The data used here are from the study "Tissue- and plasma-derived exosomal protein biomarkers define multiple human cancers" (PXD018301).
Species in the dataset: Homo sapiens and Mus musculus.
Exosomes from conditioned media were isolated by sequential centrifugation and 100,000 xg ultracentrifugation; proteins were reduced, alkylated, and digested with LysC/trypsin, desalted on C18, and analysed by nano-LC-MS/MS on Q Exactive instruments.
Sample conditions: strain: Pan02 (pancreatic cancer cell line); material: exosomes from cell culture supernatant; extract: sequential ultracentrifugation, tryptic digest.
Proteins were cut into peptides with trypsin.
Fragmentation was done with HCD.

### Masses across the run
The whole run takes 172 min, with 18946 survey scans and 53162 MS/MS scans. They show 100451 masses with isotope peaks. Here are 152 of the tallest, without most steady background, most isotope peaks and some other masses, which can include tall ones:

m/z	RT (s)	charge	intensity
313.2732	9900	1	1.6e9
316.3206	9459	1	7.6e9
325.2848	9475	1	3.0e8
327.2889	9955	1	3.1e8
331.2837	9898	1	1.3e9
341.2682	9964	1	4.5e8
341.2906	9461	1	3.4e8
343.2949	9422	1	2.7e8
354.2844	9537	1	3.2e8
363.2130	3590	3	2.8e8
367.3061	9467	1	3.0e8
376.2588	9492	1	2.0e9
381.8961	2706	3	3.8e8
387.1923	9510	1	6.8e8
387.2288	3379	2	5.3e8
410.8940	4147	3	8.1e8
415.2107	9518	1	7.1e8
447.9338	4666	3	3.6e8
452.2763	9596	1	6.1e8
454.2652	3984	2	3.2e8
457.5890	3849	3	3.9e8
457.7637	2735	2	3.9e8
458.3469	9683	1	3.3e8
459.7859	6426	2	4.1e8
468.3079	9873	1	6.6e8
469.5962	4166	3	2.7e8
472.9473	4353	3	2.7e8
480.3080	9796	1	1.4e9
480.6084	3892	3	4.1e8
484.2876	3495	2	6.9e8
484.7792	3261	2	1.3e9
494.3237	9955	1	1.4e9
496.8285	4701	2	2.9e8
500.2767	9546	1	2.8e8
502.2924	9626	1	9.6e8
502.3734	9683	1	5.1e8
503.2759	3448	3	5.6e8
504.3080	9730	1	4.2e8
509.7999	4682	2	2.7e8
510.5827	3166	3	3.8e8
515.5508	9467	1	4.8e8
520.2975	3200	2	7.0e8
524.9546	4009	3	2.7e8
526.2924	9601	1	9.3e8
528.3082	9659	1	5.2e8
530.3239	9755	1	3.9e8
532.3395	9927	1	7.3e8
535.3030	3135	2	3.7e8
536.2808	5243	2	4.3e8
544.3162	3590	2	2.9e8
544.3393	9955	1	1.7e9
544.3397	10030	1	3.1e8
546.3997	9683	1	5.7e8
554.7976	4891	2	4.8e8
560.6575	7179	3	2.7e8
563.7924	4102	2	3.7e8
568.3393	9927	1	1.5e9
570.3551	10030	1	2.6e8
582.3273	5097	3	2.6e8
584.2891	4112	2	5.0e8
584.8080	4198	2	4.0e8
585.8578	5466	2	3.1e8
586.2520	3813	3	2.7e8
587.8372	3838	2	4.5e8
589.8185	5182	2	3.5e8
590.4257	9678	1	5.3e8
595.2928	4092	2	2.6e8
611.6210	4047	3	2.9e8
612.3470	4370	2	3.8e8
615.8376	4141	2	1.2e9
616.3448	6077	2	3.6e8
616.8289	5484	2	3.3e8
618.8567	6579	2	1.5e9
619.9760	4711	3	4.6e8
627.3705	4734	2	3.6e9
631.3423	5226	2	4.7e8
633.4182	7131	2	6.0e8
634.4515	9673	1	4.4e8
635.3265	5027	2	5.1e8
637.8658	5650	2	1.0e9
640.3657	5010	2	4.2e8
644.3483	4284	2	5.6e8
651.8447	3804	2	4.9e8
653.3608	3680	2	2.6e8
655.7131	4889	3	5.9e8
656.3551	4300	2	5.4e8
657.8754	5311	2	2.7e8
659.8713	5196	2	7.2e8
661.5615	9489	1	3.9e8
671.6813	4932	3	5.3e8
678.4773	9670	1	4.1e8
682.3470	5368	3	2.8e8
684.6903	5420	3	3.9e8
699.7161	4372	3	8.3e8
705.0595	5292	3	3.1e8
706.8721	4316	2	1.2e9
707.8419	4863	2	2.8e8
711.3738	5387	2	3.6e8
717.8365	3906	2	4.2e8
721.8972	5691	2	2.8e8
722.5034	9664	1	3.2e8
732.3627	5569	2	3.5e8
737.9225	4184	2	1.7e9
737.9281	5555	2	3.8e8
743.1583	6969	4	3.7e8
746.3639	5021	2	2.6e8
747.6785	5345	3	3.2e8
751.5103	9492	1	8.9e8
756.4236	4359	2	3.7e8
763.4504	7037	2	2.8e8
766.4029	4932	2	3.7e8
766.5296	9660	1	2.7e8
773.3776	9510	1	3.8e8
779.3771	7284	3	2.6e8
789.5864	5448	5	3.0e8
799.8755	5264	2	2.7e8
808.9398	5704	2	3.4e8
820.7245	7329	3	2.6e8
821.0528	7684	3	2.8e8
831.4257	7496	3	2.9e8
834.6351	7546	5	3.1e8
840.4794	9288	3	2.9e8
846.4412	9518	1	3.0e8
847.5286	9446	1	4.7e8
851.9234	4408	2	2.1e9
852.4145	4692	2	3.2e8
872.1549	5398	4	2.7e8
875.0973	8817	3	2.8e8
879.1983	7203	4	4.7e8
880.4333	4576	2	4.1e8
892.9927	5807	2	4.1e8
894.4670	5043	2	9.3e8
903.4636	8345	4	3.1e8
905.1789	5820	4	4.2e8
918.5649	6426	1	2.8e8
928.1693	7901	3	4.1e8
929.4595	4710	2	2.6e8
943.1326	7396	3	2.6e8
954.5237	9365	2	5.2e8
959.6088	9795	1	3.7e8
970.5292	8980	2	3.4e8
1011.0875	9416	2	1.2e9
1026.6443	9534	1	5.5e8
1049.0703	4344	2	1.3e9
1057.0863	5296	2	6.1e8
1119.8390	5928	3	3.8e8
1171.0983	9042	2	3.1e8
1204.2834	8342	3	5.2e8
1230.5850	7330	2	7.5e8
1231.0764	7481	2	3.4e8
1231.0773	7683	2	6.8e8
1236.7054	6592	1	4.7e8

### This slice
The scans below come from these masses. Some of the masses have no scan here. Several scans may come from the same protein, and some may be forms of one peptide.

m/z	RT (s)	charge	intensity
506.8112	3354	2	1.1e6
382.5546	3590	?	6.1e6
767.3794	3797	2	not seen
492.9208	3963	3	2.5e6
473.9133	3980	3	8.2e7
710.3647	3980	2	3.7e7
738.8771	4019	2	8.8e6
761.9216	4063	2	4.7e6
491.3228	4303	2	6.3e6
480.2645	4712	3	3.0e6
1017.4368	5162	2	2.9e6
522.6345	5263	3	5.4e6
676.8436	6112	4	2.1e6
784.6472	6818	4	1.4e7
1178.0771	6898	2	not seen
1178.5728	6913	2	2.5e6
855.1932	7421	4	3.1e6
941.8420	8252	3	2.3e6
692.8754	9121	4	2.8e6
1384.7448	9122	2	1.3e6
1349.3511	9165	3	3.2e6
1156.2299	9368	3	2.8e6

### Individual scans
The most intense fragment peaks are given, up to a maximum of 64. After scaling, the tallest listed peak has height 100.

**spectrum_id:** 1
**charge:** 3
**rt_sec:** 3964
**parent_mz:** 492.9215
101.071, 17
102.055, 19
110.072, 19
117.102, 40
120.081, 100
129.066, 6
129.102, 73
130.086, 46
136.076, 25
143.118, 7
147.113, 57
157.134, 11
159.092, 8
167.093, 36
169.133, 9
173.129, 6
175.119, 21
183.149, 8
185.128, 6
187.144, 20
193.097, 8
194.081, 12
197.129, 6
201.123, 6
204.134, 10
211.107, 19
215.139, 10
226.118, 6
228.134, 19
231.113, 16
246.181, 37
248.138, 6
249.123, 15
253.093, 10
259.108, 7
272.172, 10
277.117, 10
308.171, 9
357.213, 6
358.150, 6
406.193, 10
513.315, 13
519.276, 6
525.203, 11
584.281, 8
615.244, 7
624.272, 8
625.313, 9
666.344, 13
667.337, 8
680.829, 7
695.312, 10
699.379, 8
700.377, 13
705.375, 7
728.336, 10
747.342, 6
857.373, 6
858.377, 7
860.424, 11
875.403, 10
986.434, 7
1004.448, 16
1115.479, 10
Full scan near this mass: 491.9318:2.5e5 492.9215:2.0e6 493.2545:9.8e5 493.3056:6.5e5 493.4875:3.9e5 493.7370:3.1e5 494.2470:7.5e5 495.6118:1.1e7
Leading candidate: VQFELH[+57.0215]YQEVK (0.90)
From: Inter-alpha-trypsin inhibitor heavy chain H2 (Itih2, Q61703)
Matched peaks:
  147.113 y1+
  246.181 y2+
  666.344 y5+
  860.424 y6+
  625.313 y9++
  228.134 b2+
  129.102 y1-H2O+
  130.086 y1-NH3+
  357.213 y3-H2O+
  680.829 y10-NH3++
  211.107 b2-NH3+
  584.281 internal FELH[+57.0215]
  101.071 imm(Q)
  102.055 imm(E)
  110.072 imm(H)
  120.081 imm(F)
  136.076 imm(Y)

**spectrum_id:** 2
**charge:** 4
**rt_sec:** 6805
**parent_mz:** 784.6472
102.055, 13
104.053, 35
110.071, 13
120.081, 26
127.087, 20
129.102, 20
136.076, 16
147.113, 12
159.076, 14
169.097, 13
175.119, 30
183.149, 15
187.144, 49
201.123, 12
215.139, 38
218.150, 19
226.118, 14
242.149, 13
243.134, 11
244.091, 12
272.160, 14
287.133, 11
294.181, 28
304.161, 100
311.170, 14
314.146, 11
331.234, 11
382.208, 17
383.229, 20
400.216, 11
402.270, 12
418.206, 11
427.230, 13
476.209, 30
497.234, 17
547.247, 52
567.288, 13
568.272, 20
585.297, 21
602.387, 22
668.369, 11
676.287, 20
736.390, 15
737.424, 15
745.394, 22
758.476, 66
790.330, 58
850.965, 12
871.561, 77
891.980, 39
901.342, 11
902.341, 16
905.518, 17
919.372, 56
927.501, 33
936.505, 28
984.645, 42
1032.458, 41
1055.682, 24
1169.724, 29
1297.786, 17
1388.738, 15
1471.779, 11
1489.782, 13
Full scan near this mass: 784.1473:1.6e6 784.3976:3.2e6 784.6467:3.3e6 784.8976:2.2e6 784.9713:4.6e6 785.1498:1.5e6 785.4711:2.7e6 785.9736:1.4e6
Leading candidate: TILQMSLDHHIVTPLTAM[+15.9949]VIENDAGDER (0.90)
From: Inter-alpha-trypsin inhibitor heavy chain H2 (Itih2, Q61703)
Matched peaks:
  175.119 y1+
  304.161 y2+
  476.209 y4+
  547.247 y5+
  215.139 b2+
  1388.738 b12+
  1489.782 b13+
  745.394 b13++
  936.505 b17++
  287.133 y2-NH3+
  1471.779 b13-H2O+
  736.390 b13-H2O++
  891.980 b16-H2O++
  927.501 b17-H2O++
  187.144 a2+
  244.091 internal DAG
  383.229 internal PLTA
  102.055 imm(E)
  104.053 imm(M)
  110.071 imm(H)

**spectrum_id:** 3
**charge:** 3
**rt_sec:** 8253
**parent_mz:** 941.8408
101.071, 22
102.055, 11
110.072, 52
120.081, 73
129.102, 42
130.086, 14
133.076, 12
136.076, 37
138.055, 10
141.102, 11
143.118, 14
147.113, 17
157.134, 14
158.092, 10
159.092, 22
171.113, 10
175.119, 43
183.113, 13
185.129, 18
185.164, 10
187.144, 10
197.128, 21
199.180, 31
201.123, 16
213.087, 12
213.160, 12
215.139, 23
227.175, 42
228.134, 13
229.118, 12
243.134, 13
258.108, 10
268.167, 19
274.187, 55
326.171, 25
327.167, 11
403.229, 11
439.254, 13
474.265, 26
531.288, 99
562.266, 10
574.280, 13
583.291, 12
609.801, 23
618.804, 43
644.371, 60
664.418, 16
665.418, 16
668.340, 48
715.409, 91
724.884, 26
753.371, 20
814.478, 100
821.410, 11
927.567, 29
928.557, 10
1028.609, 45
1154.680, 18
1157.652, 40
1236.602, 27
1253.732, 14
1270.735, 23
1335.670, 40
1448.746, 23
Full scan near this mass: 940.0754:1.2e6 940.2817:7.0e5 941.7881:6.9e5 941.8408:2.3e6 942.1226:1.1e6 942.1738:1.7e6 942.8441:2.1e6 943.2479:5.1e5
Leading candidate: IAGC[+57.0215]LH[+57.0215]MTVETAVLIETLVALGAEVR (0.20); alternatively [+57.0215]-IAGC[+57.0215]LHMTVETAVLIETLVALGAEVR (0.20); alternatively IAGC[+57.0215]LHM[+57.0215]TVETAVLIETLVALGAEVR (0.15); alternatively IAGC[+57.0215]LHMTVE[+57.0215]TAVLIETLVALGAEVR (0.05); alternatively anything else (0.40)
Same sequence; the site is what is uncertain.
From: Adenosylhomocysteinase (Ahcy, P50247), if the peptide is right
Matched peaks, taking the likeliest candidate:
  175.119 y1+
  274.187 y2+
  403.229 y3+
  474.265 y4+
  531.288 y5+
  644.371 y6+
  715.409 y7+
  814.478 y8+
  927.567 y9+
  1028.609 y10+
  1157.652 y11+
  1270.735 y12+
  185.129 b2+
  158.092 y1-NH3+
  157.134 a2+
  143.118 internal AV-CO
  171.113 internal AV
  183.113 internal TV-H2O
  185.164 internal VL-CO
  187.144 internal TL-CO
  197.128 internal TL-H2O
  199.180 internal LI-CO
  201.123 internal TV
  213.160 internal VL
  215.139 internal TL
  227.175 internal LI
  229.118 internal VE
  243.134 internal IE
  258.108 internal GAE
  102.055 imm(E)
  110.072 imm(H)

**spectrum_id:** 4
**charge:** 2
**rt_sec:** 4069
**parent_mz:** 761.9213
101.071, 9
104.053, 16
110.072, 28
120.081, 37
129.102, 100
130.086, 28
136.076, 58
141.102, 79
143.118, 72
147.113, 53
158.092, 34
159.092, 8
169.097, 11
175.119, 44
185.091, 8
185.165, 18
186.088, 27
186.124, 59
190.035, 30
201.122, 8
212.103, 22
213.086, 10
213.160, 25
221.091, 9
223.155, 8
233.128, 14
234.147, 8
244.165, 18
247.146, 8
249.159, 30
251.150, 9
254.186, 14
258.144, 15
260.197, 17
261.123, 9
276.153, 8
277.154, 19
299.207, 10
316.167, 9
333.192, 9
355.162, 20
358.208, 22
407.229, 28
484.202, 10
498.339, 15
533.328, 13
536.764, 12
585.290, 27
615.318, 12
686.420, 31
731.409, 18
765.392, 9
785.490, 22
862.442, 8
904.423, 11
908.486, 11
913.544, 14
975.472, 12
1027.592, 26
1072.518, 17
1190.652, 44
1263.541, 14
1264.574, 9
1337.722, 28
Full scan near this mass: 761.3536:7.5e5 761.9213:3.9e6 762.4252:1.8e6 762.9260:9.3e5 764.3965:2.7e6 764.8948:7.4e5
Leading candidate: K[+57.0215]FYNQVSTPLLR (0.60); alternatively [+57.0215]-KFYNQVSTPLLR (0.30)
Same sequence; the site is what is uncertain.
From: Inter-alpha-trypsin inhibitor heavy chain H2 (Itih2, Q61703)
Matched peaks, taking the likeliest candidate:
  175.119 y1+
  498.339 y4+
  686.420 y6+
  785.490 y7+
  913.544 y8+
  1027.592 y9+
  1190.652 y10+
  1337.722 y11+
  333.192 b2+
  158.092 y1-NH3+
  316.167 b2-NH3+
  101.071 imm(Q)
  120.081 imm(F)
  136.076 imm(Y)

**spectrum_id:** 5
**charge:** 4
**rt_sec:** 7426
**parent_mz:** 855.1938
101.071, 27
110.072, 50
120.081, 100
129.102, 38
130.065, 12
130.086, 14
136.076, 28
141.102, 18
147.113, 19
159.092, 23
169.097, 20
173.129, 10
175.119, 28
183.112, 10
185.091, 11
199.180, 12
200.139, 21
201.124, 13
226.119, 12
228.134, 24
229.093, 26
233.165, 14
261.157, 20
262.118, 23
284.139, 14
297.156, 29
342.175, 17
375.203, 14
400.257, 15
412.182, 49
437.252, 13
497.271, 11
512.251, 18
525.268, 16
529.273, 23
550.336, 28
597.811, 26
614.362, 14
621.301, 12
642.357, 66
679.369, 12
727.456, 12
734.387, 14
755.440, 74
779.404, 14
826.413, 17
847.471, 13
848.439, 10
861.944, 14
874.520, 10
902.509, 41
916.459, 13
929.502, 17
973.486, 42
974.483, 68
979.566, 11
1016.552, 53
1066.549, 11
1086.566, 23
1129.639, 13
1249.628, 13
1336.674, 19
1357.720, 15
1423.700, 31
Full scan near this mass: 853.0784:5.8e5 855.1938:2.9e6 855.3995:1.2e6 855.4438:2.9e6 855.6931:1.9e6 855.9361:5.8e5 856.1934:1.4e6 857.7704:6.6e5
Leading candidate: LFRDHLFHQVTEAGAPWIDLSHIISC[+57.0215]LNK (0.90)
From: PAN2-PAN3 deadenylation complex subunit Pan3 (Pan3, Q640Q5)
Matched peaks:
  147.113 y1+
  621.301 y5+
  734.387 y6+
  847.471 y7+
  848.439 y14++
  261.157 b2+
  929.502 b7+
  1066.549 b8+
  597.811 b9++
  826.413 b14++
  861.944 b15++
  129.102 y1-H2O+
  130.086 y1-NH3+
  525.268 b8-NH3++
  233.165 a2+
  226.119 internal GAP
  297.156 internal AGAP
  512.251 internal PWID
  101.071 imm(Q)
  110.072 imm(H)
  120.081 imm(F)
  159.092 imm(W)

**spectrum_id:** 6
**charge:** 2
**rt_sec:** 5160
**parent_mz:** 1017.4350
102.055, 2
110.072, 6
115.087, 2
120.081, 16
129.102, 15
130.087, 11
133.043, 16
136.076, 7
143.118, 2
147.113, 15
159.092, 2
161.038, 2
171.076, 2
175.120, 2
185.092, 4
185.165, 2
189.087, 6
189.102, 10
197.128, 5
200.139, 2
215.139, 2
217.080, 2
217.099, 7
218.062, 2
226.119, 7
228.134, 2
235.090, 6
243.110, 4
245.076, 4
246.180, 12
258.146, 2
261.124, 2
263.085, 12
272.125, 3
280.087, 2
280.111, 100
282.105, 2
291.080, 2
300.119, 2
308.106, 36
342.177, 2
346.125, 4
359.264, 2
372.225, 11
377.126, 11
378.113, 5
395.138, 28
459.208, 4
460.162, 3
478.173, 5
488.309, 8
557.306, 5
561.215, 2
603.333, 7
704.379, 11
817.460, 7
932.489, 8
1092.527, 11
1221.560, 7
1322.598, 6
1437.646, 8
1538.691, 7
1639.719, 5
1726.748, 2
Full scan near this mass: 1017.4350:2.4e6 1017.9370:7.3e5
Leading candidate: C[+57.0215]FSTTDTEC[+57.0215]DLTDEIVK (0.99)
From: Tissue factor (F3, P20352)
Matched peaks:
  147.113 y1+
  246.180 y2+
  359.264 y3+
  488.309 y4+
  603.333 y5+
  704.379 y6+
  817.460 y7+
  932.489 y8+
  1092.527 y9+
  1221.560 y10+
  1322.598 y11+
  1437.646 y12+
  1538.691 y13+
  1639.719 y14+
  1726.748 y15+
  308.106 b2+
  395.138 b3+
  129.102 y1-H2O+
  130.087 y1-NH3+
  377.126 b3-H2O+
  478.173 b4-H2O+
  133.043 a1+
  280.111 a2+
  171.076 internal ST-H2O
  189.087 internal ST
  197.128 internal LT-H2O
  215.139 internal LT
  217.080 internal TD
  245.076 internal DE
  346.125 internal DTE
  459.208 internal LTDE
  102.055 imm(E)
  120.081 imm(F)

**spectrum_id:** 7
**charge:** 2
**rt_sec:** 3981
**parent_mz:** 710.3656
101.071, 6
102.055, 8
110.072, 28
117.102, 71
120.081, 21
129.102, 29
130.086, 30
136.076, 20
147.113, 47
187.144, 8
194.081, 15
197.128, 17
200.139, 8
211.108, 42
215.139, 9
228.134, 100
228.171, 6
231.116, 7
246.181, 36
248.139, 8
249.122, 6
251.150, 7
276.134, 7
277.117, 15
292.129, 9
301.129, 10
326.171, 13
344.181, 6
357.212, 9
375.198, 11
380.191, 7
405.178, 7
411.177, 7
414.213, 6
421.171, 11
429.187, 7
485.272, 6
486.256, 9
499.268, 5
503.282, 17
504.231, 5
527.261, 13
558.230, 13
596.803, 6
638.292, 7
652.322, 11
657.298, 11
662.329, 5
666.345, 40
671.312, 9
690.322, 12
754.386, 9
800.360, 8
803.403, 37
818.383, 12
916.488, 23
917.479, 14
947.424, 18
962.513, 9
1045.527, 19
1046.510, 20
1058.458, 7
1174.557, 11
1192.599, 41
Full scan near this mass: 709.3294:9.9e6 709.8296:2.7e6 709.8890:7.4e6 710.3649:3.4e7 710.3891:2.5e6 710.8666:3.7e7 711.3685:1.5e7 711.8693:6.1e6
Against scan 1, the neutral mass is about 57.03 Da lighter. The peaks in common include scan 1's b2+, y1+, y2+ and y5+. Shifted by that mass, divided by the ion's charge: that scan's y6+ to 803.403, y9++ to 596.803.
Leading candidate: VQFELHYQEVK (0.99)
From: Inter-alpha-trypsin inhibitor heavy chain H2 (Itih2, Q61703)
Matched peaks:
  147.113 y1+
  246.181 y2+
  503.282 y4+
  666.345 y5+
  803.403 y6+
  916.488 y7+
  1192.599 y9+
  596.803 y9++
  228.134 b2+
  754.386 b6+
  1174.557 b9+
  129.102 y1-H2O+
  130.086 y1-NH3+
  228.171 y2-H2O+
  357.212 y3-H2O+
  485.272 y4-H2O+
  486.256 y4-NH3+
  652.322 y10-NH3++
  211.108 b2-NH3+
  200.139 a2+
  248.139 internal QF-CO
  249.122 internal FE-CO
  251.150 internal LH
  276.134 internal QF
  277.117 internal FE
  292.129 internal YQ
  301.129 internal HY
  380.191 internal ELH
  405.178 internal QFE
  414.213 internal LHY
  421.171 internal YQE
  429.187 internal HYQ
  527.261 internal FELH
  558.230 internal HYQE
  101.071 imm(Q)
  102.055 imm(E)
  110.072 imm(H)
  120.081 imm(F)
  136.076 imm(Y)

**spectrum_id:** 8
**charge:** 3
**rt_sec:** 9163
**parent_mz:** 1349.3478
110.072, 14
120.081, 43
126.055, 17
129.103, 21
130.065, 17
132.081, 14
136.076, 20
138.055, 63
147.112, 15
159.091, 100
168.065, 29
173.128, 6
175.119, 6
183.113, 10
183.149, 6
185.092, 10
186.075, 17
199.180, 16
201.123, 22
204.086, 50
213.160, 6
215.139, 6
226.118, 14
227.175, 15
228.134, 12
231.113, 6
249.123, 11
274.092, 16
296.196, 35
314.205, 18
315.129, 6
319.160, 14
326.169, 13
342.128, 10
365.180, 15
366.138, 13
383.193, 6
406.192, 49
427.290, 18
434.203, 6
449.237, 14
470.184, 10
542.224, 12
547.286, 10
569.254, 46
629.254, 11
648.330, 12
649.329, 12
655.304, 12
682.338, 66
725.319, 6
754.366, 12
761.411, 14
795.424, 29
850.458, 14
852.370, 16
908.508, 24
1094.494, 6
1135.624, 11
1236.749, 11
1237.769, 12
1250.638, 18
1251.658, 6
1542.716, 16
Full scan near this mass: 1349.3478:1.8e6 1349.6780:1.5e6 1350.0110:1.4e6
Leading candidate: FTLSPEDQGPLDIEWLISPSDNQIVDQVIILYSGDK selected as M+1 (0.80); alternatively FTLSPEDQGPLDIEWLISPSDN[+0.9840]QIVDQVIILYSGDK (0.05); alternatively anything else (0.15)
Deamidation and a 13C precursor both add about 1 Da.
From: Coxsackievirus and adenovirus receptor homolog (Cxadr, P97792)
Matched peaks, taking the likeliest candidate:
  147.112 y1+
  319.160 y3+
  406.192 y4+
  569.254 y5+
  682.338 y6+
  795.424 y7+
  908.508 y8+
  1135.624 y10+
  249.123 b2+
  449.237 b4+
  1542.716 b14+
  129.103 y1-H2O+
  231.113 b2-H2O+
  173.128 internal LS-CO
  183.113 internal LS-H2O
  185.092 internal SP
  199.180 internal LI-CO
  201.123 internal LS
  213.160 internal IV
  215.139 internal TL
  227.175 internal LI
  228.134 internal QV
  296.196 internal LIS-H2O
  314.205 internal LIS
  326.169 internal PLD
  342.128 internal PED
  383.193 internal GPLD
  470.184 internal PEDQ
  655.304 internal PSDNQI
  120.081 imm(F)
  136.076 imm(Y)
  159.091 imm(W)

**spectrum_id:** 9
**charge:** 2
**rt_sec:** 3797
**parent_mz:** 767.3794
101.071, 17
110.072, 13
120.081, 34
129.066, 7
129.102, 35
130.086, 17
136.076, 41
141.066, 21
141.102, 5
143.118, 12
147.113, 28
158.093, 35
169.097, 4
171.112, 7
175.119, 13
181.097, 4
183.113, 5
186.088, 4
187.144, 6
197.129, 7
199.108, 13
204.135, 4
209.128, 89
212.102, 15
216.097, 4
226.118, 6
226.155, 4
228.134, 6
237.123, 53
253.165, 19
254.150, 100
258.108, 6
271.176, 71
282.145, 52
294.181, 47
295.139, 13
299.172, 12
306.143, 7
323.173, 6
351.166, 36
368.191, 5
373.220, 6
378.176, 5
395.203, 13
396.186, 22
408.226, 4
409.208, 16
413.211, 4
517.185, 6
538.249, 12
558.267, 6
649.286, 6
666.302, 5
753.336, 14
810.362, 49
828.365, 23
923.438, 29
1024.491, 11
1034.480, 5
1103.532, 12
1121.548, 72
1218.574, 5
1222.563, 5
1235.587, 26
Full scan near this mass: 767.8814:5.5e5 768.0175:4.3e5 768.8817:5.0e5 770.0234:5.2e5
Leading candidate: [+57.0215]-QINPTLGSQEDFK (0.45); alternatively anything else (0.55)
From: Amino acid transporter heavy chain SLC3A2 (Slc3a2, P10852), if the peptide is right
Matched peaks:
  147.113 y1+
  294.181 y2+
  409.208 y3+
  538.249 y4+
  666.302 y5+
  753.336 y6+
  810.362 y7+
  923.438 y8+
  1024.491 y9+
  1121.548 y10+
  1235.587 y11+
  186.088 b1+
  299.172 b2+
  413.211 b3+
  129.102 y1-H2O+
  130.086 y1-NH3+
  649.286 y5-NH3+
  1103.532 y10-H2O+
  1218.574 y11-NH3+
  282.145 b2-NH3+
  395.203 b3-H2O+
  396.186 b3-NH3+
  1222.563 b11-H2O+
  158.093 a1+
  271.176 a2+
  143.118 internal LG-CO
  171.112 internal LG
  181.097 internal PT-H2O
  199.108 internal PT
  212.102 internal NP
  216.097 internal SQ
  228.134 internal IN
  258.108 internal QE
  101.071 imm(Q)
  120.081 imm(F)

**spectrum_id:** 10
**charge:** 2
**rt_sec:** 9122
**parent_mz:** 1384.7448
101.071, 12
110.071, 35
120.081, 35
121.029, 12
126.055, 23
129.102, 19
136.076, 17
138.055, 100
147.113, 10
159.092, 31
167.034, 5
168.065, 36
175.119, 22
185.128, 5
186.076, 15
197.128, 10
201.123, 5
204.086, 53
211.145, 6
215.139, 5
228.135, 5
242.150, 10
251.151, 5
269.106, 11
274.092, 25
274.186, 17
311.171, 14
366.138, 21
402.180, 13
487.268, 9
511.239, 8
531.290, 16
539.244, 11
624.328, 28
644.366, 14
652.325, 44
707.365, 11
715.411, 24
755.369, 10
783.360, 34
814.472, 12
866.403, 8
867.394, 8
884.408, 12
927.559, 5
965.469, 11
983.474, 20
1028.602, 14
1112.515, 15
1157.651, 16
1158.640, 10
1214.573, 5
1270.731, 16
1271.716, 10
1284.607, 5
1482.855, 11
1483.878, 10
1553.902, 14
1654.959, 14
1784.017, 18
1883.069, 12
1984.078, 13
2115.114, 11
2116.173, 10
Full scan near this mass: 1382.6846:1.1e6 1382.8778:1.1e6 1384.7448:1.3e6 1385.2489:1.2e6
Leading candidate: IAGC[+57.0215]LHMTVETAVLIETLVALGAEVR selected as M+2 (0.99)
From: Adenosylhomocysteinase (Ahcy, P50247)
Matched peaks:
  175.119 y1+
  274.186 y2+
  531.290 y5+
  644.366 y6+
  715.411 y7+
  814.472 y8+
  927.559 y9+
  1028.602 y10+
  1157.651 y11+
  1270.731 y12+
  1553.902 y15+
  1654.959 y16+
  1784.017 y17+
  1883.069 y18+
  185.128 b2+
  242.150 b3+
  402.180 b4+
  652.325 b6+
  783.360 b7+
  884.408 b8+
  983.474 b9+
  1112.515 b10+
  1284.607 b12+
  866.403 b8-H2O+
  965.469 b9-H2O+
  624.328 a6+
  755.369 a7+
  110.071 imm(H)

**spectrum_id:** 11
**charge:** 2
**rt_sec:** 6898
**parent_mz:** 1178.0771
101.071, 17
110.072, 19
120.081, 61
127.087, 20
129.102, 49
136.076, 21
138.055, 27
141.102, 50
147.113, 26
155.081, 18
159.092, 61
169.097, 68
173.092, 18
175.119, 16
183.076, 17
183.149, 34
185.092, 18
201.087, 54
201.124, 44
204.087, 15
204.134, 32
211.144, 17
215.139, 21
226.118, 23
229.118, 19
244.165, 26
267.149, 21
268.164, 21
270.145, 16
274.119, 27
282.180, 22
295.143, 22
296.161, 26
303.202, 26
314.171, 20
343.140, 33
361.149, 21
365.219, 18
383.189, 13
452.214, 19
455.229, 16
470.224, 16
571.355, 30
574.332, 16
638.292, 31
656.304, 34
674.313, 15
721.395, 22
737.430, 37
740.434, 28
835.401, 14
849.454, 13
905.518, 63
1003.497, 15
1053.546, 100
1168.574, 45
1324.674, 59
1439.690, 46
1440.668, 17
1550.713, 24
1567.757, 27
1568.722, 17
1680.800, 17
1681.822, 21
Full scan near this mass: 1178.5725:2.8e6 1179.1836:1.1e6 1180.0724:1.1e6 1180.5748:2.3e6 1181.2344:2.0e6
Leading candidate: EALSSWLQDGVDGFQFRDVGK selected as M+1 (0.98)
From: Amino acid transporter heavy chain SLC3A2 (Slc3a2, P10852)
Matched peaks:
  147.113 y1+
  204.134 y2+
  303.202 y3+
  574.332 y5+
  721.395 y6+
  849.454 y7+
  1053.546 y9+
  1168.574 y10+
  1324.674 y12+
  1439.690 y13+
  1567.757 y14+
  201.087 b2+
  314.171 b3+
  674.313 b6+
  129.102 y1-H2O+
  1550.713 y14-NH3+
  183.076 b2-H2O+
  296.161 b3-H2O+
  383.189 b4-H2O+
  470.224 b5-H2O+
  656.304 b6-H2O+
  173.092 a2+
  201.124 internal LS
  274.119 internal SW
  343.140 internal SSW-H2O
  361.149 internal SSW
  101.071 imm(Q)
  120.081 imm(F)
  159.092 imm(W)

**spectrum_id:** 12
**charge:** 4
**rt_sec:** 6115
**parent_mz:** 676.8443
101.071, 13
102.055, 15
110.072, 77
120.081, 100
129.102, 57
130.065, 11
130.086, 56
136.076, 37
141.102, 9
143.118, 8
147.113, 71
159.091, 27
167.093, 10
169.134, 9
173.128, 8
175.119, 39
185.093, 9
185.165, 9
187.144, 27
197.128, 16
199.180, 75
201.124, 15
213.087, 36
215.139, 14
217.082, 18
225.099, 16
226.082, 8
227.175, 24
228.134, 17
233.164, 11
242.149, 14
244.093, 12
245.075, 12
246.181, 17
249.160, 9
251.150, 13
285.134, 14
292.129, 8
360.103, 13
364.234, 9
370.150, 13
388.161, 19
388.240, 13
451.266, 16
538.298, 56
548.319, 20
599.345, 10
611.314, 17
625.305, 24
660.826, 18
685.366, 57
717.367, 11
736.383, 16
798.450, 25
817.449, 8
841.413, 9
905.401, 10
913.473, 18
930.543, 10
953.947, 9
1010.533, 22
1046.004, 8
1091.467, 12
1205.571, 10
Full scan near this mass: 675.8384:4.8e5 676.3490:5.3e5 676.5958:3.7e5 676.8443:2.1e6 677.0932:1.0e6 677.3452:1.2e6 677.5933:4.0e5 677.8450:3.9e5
Leading candidate: ERSLLH[+57.0215]GDFHALSSSPDLFSYIR (0.15); alternatively ERSLLHGDFH[+57.0215]ALSSSPDLFSYIR (0.15); alternatively ERSLLHGD[+57.0215]FHALSSSPDLFSYIR (0.05); alternatively anything else (0.65)
Same sequence; the site is what is uncertain.
From: Amino acid transporter heavy chain SLC3A2 (Slc3a2, P10852), if the peptide is right
Matched peaks, taking the likeliest candidate:
  175.119 y1+
  451.266 y3+
  538.298 y4+
  685.366 y5+
  798.450 y6+
  913.473 y7+
  1010.533 y8+
  599.345 b5+
  625.305 b10++
  660.826 b11++
  717.367 b12++
  953.947 b17++
  102.055 a1+
  110.072 imm(H)
  120.081 imm(F)
  136.076 imm(Y)

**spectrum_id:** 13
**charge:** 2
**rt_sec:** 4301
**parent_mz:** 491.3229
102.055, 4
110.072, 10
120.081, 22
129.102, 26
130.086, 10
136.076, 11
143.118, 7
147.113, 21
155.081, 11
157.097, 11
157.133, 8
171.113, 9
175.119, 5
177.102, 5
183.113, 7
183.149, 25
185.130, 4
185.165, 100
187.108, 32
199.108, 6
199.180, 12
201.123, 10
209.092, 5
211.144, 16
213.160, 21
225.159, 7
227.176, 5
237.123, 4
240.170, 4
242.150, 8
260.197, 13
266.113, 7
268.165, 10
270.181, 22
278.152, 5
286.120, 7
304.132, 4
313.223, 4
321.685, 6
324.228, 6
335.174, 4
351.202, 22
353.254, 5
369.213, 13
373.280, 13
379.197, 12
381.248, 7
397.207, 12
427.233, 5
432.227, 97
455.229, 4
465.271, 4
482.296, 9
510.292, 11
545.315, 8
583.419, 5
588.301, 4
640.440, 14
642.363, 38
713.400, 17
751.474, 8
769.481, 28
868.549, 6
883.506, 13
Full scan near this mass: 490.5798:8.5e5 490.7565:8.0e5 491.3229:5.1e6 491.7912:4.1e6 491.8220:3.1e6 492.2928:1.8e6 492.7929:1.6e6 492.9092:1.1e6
Leading candidate: LLPGDIILK (0.90)
From: E3 ubiquitin-protein ligase LNX (Lnx1, O70263)
Matched peaks:
  147.113 y1+
  260.197 y2+
  373.280 y3+
  868.549 y8+
  227.176 b2+
  324.228 b3+
  381.248 b4+
  129.102 y1-H2O+
  130.086 y1-NH3+
  199.180 a2+
  353.254 a4+
Probably mixed in: VGLAPLPGMK [z=2] - b2+ 157.097, b3+ 270.181, y2+ 278.152, y3+ 335.174, y4+ 432.227, y5+ 545.315, y6+ 642.363, y7+ 713.400, y9+ 883.506

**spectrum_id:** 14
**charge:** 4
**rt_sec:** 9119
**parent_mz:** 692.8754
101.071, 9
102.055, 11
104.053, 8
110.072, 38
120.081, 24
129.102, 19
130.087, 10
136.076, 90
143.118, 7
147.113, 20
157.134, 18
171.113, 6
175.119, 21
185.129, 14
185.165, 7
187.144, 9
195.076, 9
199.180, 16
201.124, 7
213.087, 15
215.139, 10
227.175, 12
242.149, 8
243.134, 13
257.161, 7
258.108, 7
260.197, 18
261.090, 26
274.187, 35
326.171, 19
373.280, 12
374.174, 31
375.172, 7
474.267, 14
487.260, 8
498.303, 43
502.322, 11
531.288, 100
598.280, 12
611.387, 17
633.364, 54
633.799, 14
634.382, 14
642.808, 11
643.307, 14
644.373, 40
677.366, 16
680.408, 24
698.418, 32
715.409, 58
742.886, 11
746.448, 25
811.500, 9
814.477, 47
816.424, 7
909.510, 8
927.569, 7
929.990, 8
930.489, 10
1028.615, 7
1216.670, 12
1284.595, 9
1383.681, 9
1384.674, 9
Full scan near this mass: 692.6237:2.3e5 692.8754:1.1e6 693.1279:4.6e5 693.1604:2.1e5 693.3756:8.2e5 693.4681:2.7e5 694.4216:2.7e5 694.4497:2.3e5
Leading candidate: IAGC[+57.0215]LHMTVETAVLIETLVALGAEVR selected as M+2 (0.99)
From: Adenosylhomocysteinase (Ahcy, P50247)
Matched peaks:
  175.119 y1+
  274.187 y2+
  474.267 y4+
  531.288 y5+
  644.373 y6+
  715.409 y7+
  814.477 y8+
  927.569 y9+
  1028.615 y10+
  185.129 b2+
  242.149 b3+
  1284.595 b12+
  642.808 b12++
  1383.681 b13+
  257.161 y2-NH3+
  598.280 b11-H2O++
  633.799 b12-H2O++
  157.134 a2+
  258.108 internal GAE
  102.055 imm(E)
  104.053 imm(M)
  110.072 imm(H)
  643.307 b12++ M+1
  1384.674 b13+ M+1

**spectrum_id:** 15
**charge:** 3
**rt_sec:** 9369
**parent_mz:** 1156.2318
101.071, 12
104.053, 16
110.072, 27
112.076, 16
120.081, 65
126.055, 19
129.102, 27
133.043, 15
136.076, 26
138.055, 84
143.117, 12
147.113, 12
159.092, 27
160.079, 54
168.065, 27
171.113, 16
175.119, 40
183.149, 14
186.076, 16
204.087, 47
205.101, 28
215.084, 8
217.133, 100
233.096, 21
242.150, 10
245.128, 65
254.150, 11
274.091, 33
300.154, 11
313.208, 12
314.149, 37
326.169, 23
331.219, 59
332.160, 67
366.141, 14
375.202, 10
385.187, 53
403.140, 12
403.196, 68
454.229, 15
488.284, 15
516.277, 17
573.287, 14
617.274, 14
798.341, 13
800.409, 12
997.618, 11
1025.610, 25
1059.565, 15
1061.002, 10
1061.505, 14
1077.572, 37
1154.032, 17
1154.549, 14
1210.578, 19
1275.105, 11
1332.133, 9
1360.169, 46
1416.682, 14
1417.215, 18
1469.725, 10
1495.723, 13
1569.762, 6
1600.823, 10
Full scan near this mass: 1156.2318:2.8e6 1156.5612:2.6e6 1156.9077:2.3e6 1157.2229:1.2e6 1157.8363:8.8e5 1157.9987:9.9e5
Leading candidate: MTPFSAIGLELWSMTSDIFFDNFIISGDRR (0.90)
From: Calnexin (Canx, P35564)
Matched peaks:
  175.119 y1+
  331.219 y2+
  1077.572 y9+
  800.409 y13++
  1061.002 y18++
  1154.032 y19++
  1210.578 y20++
  1275.105 y21++
  1360.169 y23++
  1416.682 y24++
  1495.723 y26++
  233.096 b2+
  313.208 y2-H2O+
  1059.565 y9-H2O+
  1469.725 y12-NH3+
  215.084 b2-H2O+
  617.274 b6-H2O+
  205.101 a2+
  242.150 internal AIG
  300.154 internal GLE
  314.149 internal PFS-H2O
  332.160 internal PFS
  375.202 internal NFI
  403.196 internal PFSA
  488.284 internal NFII
  516.277 internal PFSAI
  104.053 imm(M)
  120.081 imm(F)
  159.092 imm(W)
  1061.505 y18++ M+1

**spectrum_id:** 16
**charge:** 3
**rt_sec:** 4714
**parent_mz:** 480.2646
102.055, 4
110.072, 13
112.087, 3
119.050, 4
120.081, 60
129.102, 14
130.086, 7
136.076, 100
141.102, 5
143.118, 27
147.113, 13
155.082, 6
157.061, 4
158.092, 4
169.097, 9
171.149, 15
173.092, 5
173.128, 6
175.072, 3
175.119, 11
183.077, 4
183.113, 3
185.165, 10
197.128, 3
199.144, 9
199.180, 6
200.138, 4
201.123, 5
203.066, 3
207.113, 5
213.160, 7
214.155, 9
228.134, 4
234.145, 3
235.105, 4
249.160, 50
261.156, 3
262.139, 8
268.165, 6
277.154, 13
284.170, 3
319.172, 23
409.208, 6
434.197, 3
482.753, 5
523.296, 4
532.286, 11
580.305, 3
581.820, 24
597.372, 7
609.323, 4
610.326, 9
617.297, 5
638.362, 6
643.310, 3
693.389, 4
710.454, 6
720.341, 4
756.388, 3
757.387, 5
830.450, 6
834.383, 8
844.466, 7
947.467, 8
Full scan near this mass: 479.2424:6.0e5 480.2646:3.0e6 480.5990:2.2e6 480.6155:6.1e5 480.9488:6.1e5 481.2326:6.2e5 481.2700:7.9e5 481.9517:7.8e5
Leading candidate: YLVVLNFRDSGR (0.99)
From: Amino acid transporter heavy chain SLC3A2 (Slc3a2, P10852)
Matched peaks:
  175.119 y1+
  319.172 y3+
  434.197 y4+
  482.753 y8++
  532.286 y9++
  581.820 y10++
  638.362 y11++
  277.154 b2+
  158.092 y1-NH3+
  720.341 y6-NH3+
  834.383 y7-NH3+
  947.467 y8-NH3+
  249.160 a2+
  171.149 internal VV-CO
  175.072 internal DS-CO
  185.165 internal LV-CO
  199.144 internal VV
  200.138 internal LN-CO
  203.066 internal DS
  213.160 internal LV
  228.134 internal LN
  112.087 imm(R-NH3)
  120.081 imm(F)
  136.076 imm(Y)

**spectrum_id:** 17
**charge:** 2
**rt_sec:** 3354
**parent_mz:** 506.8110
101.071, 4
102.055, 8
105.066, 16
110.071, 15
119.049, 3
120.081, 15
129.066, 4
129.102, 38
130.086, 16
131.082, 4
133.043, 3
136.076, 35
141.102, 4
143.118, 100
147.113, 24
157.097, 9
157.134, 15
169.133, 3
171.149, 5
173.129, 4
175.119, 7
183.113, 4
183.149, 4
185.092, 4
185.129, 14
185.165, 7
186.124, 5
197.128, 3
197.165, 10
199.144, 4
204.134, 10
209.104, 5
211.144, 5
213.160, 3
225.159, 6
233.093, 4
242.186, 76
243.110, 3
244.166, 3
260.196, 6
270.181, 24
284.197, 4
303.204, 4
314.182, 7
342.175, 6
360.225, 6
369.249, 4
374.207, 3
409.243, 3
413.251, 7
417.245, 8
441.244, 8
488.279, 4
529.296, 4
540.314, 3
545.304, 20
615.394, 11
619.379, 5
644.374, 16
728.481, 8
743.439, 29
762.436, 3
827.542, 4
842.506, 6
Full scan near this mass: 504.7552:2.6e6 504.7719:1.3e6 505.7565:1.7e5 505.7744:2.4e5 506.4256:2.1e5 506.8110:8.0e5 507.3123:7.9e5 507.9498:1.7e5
Leading candidate: [+57.0215]-LVVVGAGGVGK (0.85); alternatively anything else (0.15)
From: GTPase NRas (Nras, P08556) (or a close relative)
Matched peaks:
  147.113 y1+
  204.134 y2+
  303.204 y3+
  360.225 y4+
  417.245 y5+
  488.279 y6+
  545.304 y7+
  644.374 y8+
  743.439 y9+
  842.506 y10+
  270.181 b2+
  369.249 b3+
  129.102 y1-H2O+
  130.086 y1-NH3+
  186.124 y2-H2O+
  143.118 a1+
  242.186 a2+
  101.071 internal GA-CO
  129.066 internal GA
  157.097 internal VG
  171.149 internal VV-CO
  199.144 internal VV
  243.110 internal GAGG

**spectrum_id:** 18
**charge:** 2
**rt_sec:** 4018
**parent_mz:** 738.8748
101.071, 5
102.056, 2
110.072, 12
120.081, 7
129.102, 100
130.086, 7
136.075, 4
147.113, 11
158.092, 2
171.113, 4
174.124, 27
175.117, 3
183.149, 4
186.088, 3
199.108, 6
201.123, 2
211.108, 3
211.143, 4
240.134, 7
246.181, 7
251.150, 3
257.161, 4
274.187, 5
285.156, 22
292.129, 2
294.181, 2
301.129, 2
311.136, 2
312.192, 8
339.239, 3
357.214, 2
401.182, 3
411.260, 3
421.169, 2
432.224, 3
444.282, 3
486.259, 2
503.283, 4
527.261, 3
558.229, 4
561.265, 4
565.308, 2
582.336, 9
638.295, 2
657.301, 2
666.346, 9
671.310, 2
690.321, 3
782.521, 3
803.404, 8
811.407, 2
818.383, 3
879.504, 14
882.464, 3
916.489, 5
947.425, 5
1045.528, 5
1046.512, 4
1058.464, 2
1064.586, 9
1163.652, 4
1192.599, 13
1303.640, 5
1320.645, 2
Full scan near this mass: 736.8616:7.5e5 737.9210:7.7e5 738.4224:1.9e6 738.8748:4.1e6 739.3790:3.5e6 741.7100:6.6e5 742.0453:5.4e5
Same neutral mass as scan 1, in a different charge state. A modification may sit on another residue here, which would move the fragments between the two sites. The peaks in common include that scan's y1+, y2+ and y5+.
Leading candidate: [+57.0215]-VQFELHYQEVK (0.75); alternatively anything else (0.25)
From: Inter-alpha-trypsin inhibitor heavy chain H2 (Itih2, Q61703), if the peptide is right
Matched peaks:
  147.113 y1+
  246.181 y2+
  503.283 y4+
  666.346 y5+
  803.404 y6+
  916.489 y7+
  1045.528 y8+
  1192.599 y9+
  285.156 b2+
  432.224 b3+
  561.265 b4+
  811.407 b6+
  130.086 y1-NH3+
  357.214 y3-H2O+
  486.259 y4-NH3+
  1303.640 y10-NH3+
  129.102 a1+
  257.161 a2+
  251.150 internal LH
  292.129 internal YQ
  301.129 internal HY
  421.169 internal YQE
  527.261 internal FELH
  558.229 internal HYQE
  101.071 imm(Q)
  102.056 imm(E)
  110.072 imm(H)
  120.081 imm(F)
  136.075 imm(Y)

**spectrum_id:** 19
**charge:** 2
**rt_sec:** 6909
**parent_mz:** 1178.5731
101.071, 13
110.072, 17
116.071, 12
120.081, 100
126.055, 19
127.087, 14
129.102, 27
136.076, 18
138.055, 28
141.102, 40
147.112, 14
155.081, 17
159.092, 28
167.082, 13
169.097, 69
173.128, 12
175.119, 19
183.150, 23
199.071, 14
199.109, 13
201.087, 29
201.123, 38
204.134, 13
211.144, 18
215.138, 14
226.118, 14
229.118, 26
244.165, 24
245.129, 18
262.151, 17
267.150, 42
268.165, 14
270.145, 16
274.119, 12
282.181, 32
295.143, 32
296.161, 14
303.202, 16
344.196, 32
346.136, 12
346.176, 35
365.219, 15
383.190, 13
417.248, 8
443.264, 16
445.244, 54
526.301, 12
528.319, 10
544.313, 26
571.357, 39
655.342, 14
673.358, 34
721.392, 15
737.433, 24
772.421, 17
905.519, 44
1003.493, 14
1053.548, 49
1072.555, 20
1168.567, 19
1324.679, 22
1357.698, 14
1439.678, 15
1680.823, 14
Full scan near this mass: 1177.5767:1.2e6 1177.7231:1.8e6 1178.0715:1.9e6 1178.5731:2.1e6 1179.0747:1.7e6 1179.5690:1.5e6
Leading candidate: EALSSWLQDGVDGFQFRDVGK selected as M+2 (0.99)
From: Amino acid transporter heavy chain SLC3A2 (Slc3a2, P10852)
Matched peaks:
  147.112 y1+
  204.134 y2+
  303.202 y3+
  721.392 y6+
  1053.548 y9+
  1168.567 y10+
  1324.679 y12+
  1439.678 y13+
  1680.823 y15+
  201.087 b2+
  129.102 y1-H2O+
  296.161 b3-H2O+
  383.190 b4-H2O+
  101.071 imm(Q)
  120.081 imm(F)
  159.092 imm(W)

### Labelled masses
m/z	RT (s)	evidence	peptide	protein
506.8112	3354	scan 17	[+57.0215]-LVVVGAGGVGK	Nras (or a close relative)
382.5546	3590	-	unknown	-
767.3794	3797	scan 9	[+57.0215]-QINPTLGSQEDFK (only a guess)	Slc3a2, if the peptide is right
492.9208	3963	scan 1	VQFELH[+57.0215]YQEVK	Itih2
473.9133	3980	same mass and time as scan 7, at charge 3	VQFELHYQEVK	Itih2
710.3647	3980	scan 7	VQFELHYQEVK	Itih2
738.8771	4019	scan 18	[+57.0215]-VQFELHYQEVK (uncertain)	Itih2, if the peptide is right
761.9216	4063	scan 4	K[+57.0215]FYNQVSTPLLR (site uncertain)	Itih2
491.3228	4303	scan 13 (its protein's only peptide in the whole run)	LLPGDIILK	Lnx1 (rests on one peptide)
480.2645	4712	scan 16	YLVVLNFRDSGR	Slc3a2
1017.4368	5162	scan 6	C[+57.0215]FSTTDTEC[+57.0215]DLTDEIVK	F3
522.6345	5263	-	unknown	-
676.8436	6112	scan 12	ERSLLH[+57.0215]GDFHALSSSPDLFSYIR (only a guess)	Slc3a2, if the peptide is right
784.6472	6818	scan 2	TILQMSLDHHIVTPLTAM[+15.9949]VIENDAGDER	Itih2
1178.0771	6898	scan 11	EALSSWLQDGVDGFQFRDVGK selected as M+1	Slc3a2
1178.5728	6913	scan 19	EALSSWLQDGVDGFQFRDVGK selected as M+2	Slc3a2
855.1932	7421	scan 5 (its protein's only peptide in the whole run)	LFRDHLFHQVTEAGAPWIDLSHIISC[+57.0215]LNK	Pan3 (rests on one peptide)
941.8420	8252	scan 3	IAGC[+57.0215]LH[+57.0215]MTVETAVLIETLVALGAEVR (only a guess)	Ahcy, if the peptide is right
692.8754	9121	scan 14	IAGC[+57.0215]LHMTVETAVLIETLVALGAEVR selected as M+2	Ahcy
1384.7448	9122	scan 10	IAGC[+57.0215]LHMTVETAVLIETLVALGAEVR selected as M+2	Ahcy
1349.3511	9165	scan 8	FTLSPEDQGPLDIEWLISPSDNQIVDQVIILYSGDK selected as M+1 (uncertain)	Cxadr
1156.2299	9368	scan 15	MTPFSAIGLELWSMTSDIFFDNFIISGDRR	Canx

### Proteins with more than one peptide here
- Scans 1, 2, 4 and 7: 3 peptides of Inter-alpha-trypsin inhibitor heavy chain H2 (Itih2, Q61703). These scans cover residues 177-187, 488-499 and 611-638 of its 946 residues. Scan 18 may belong here too.
- Scans 11, 16 and 19: 2 peptides of Amino acid transporter heavy chain SLC3A2 (Slc3a2, P10852). These scans cover residues 226-246 and 456-467 of its 526 residues. Scans 9 and 12 may belong here too.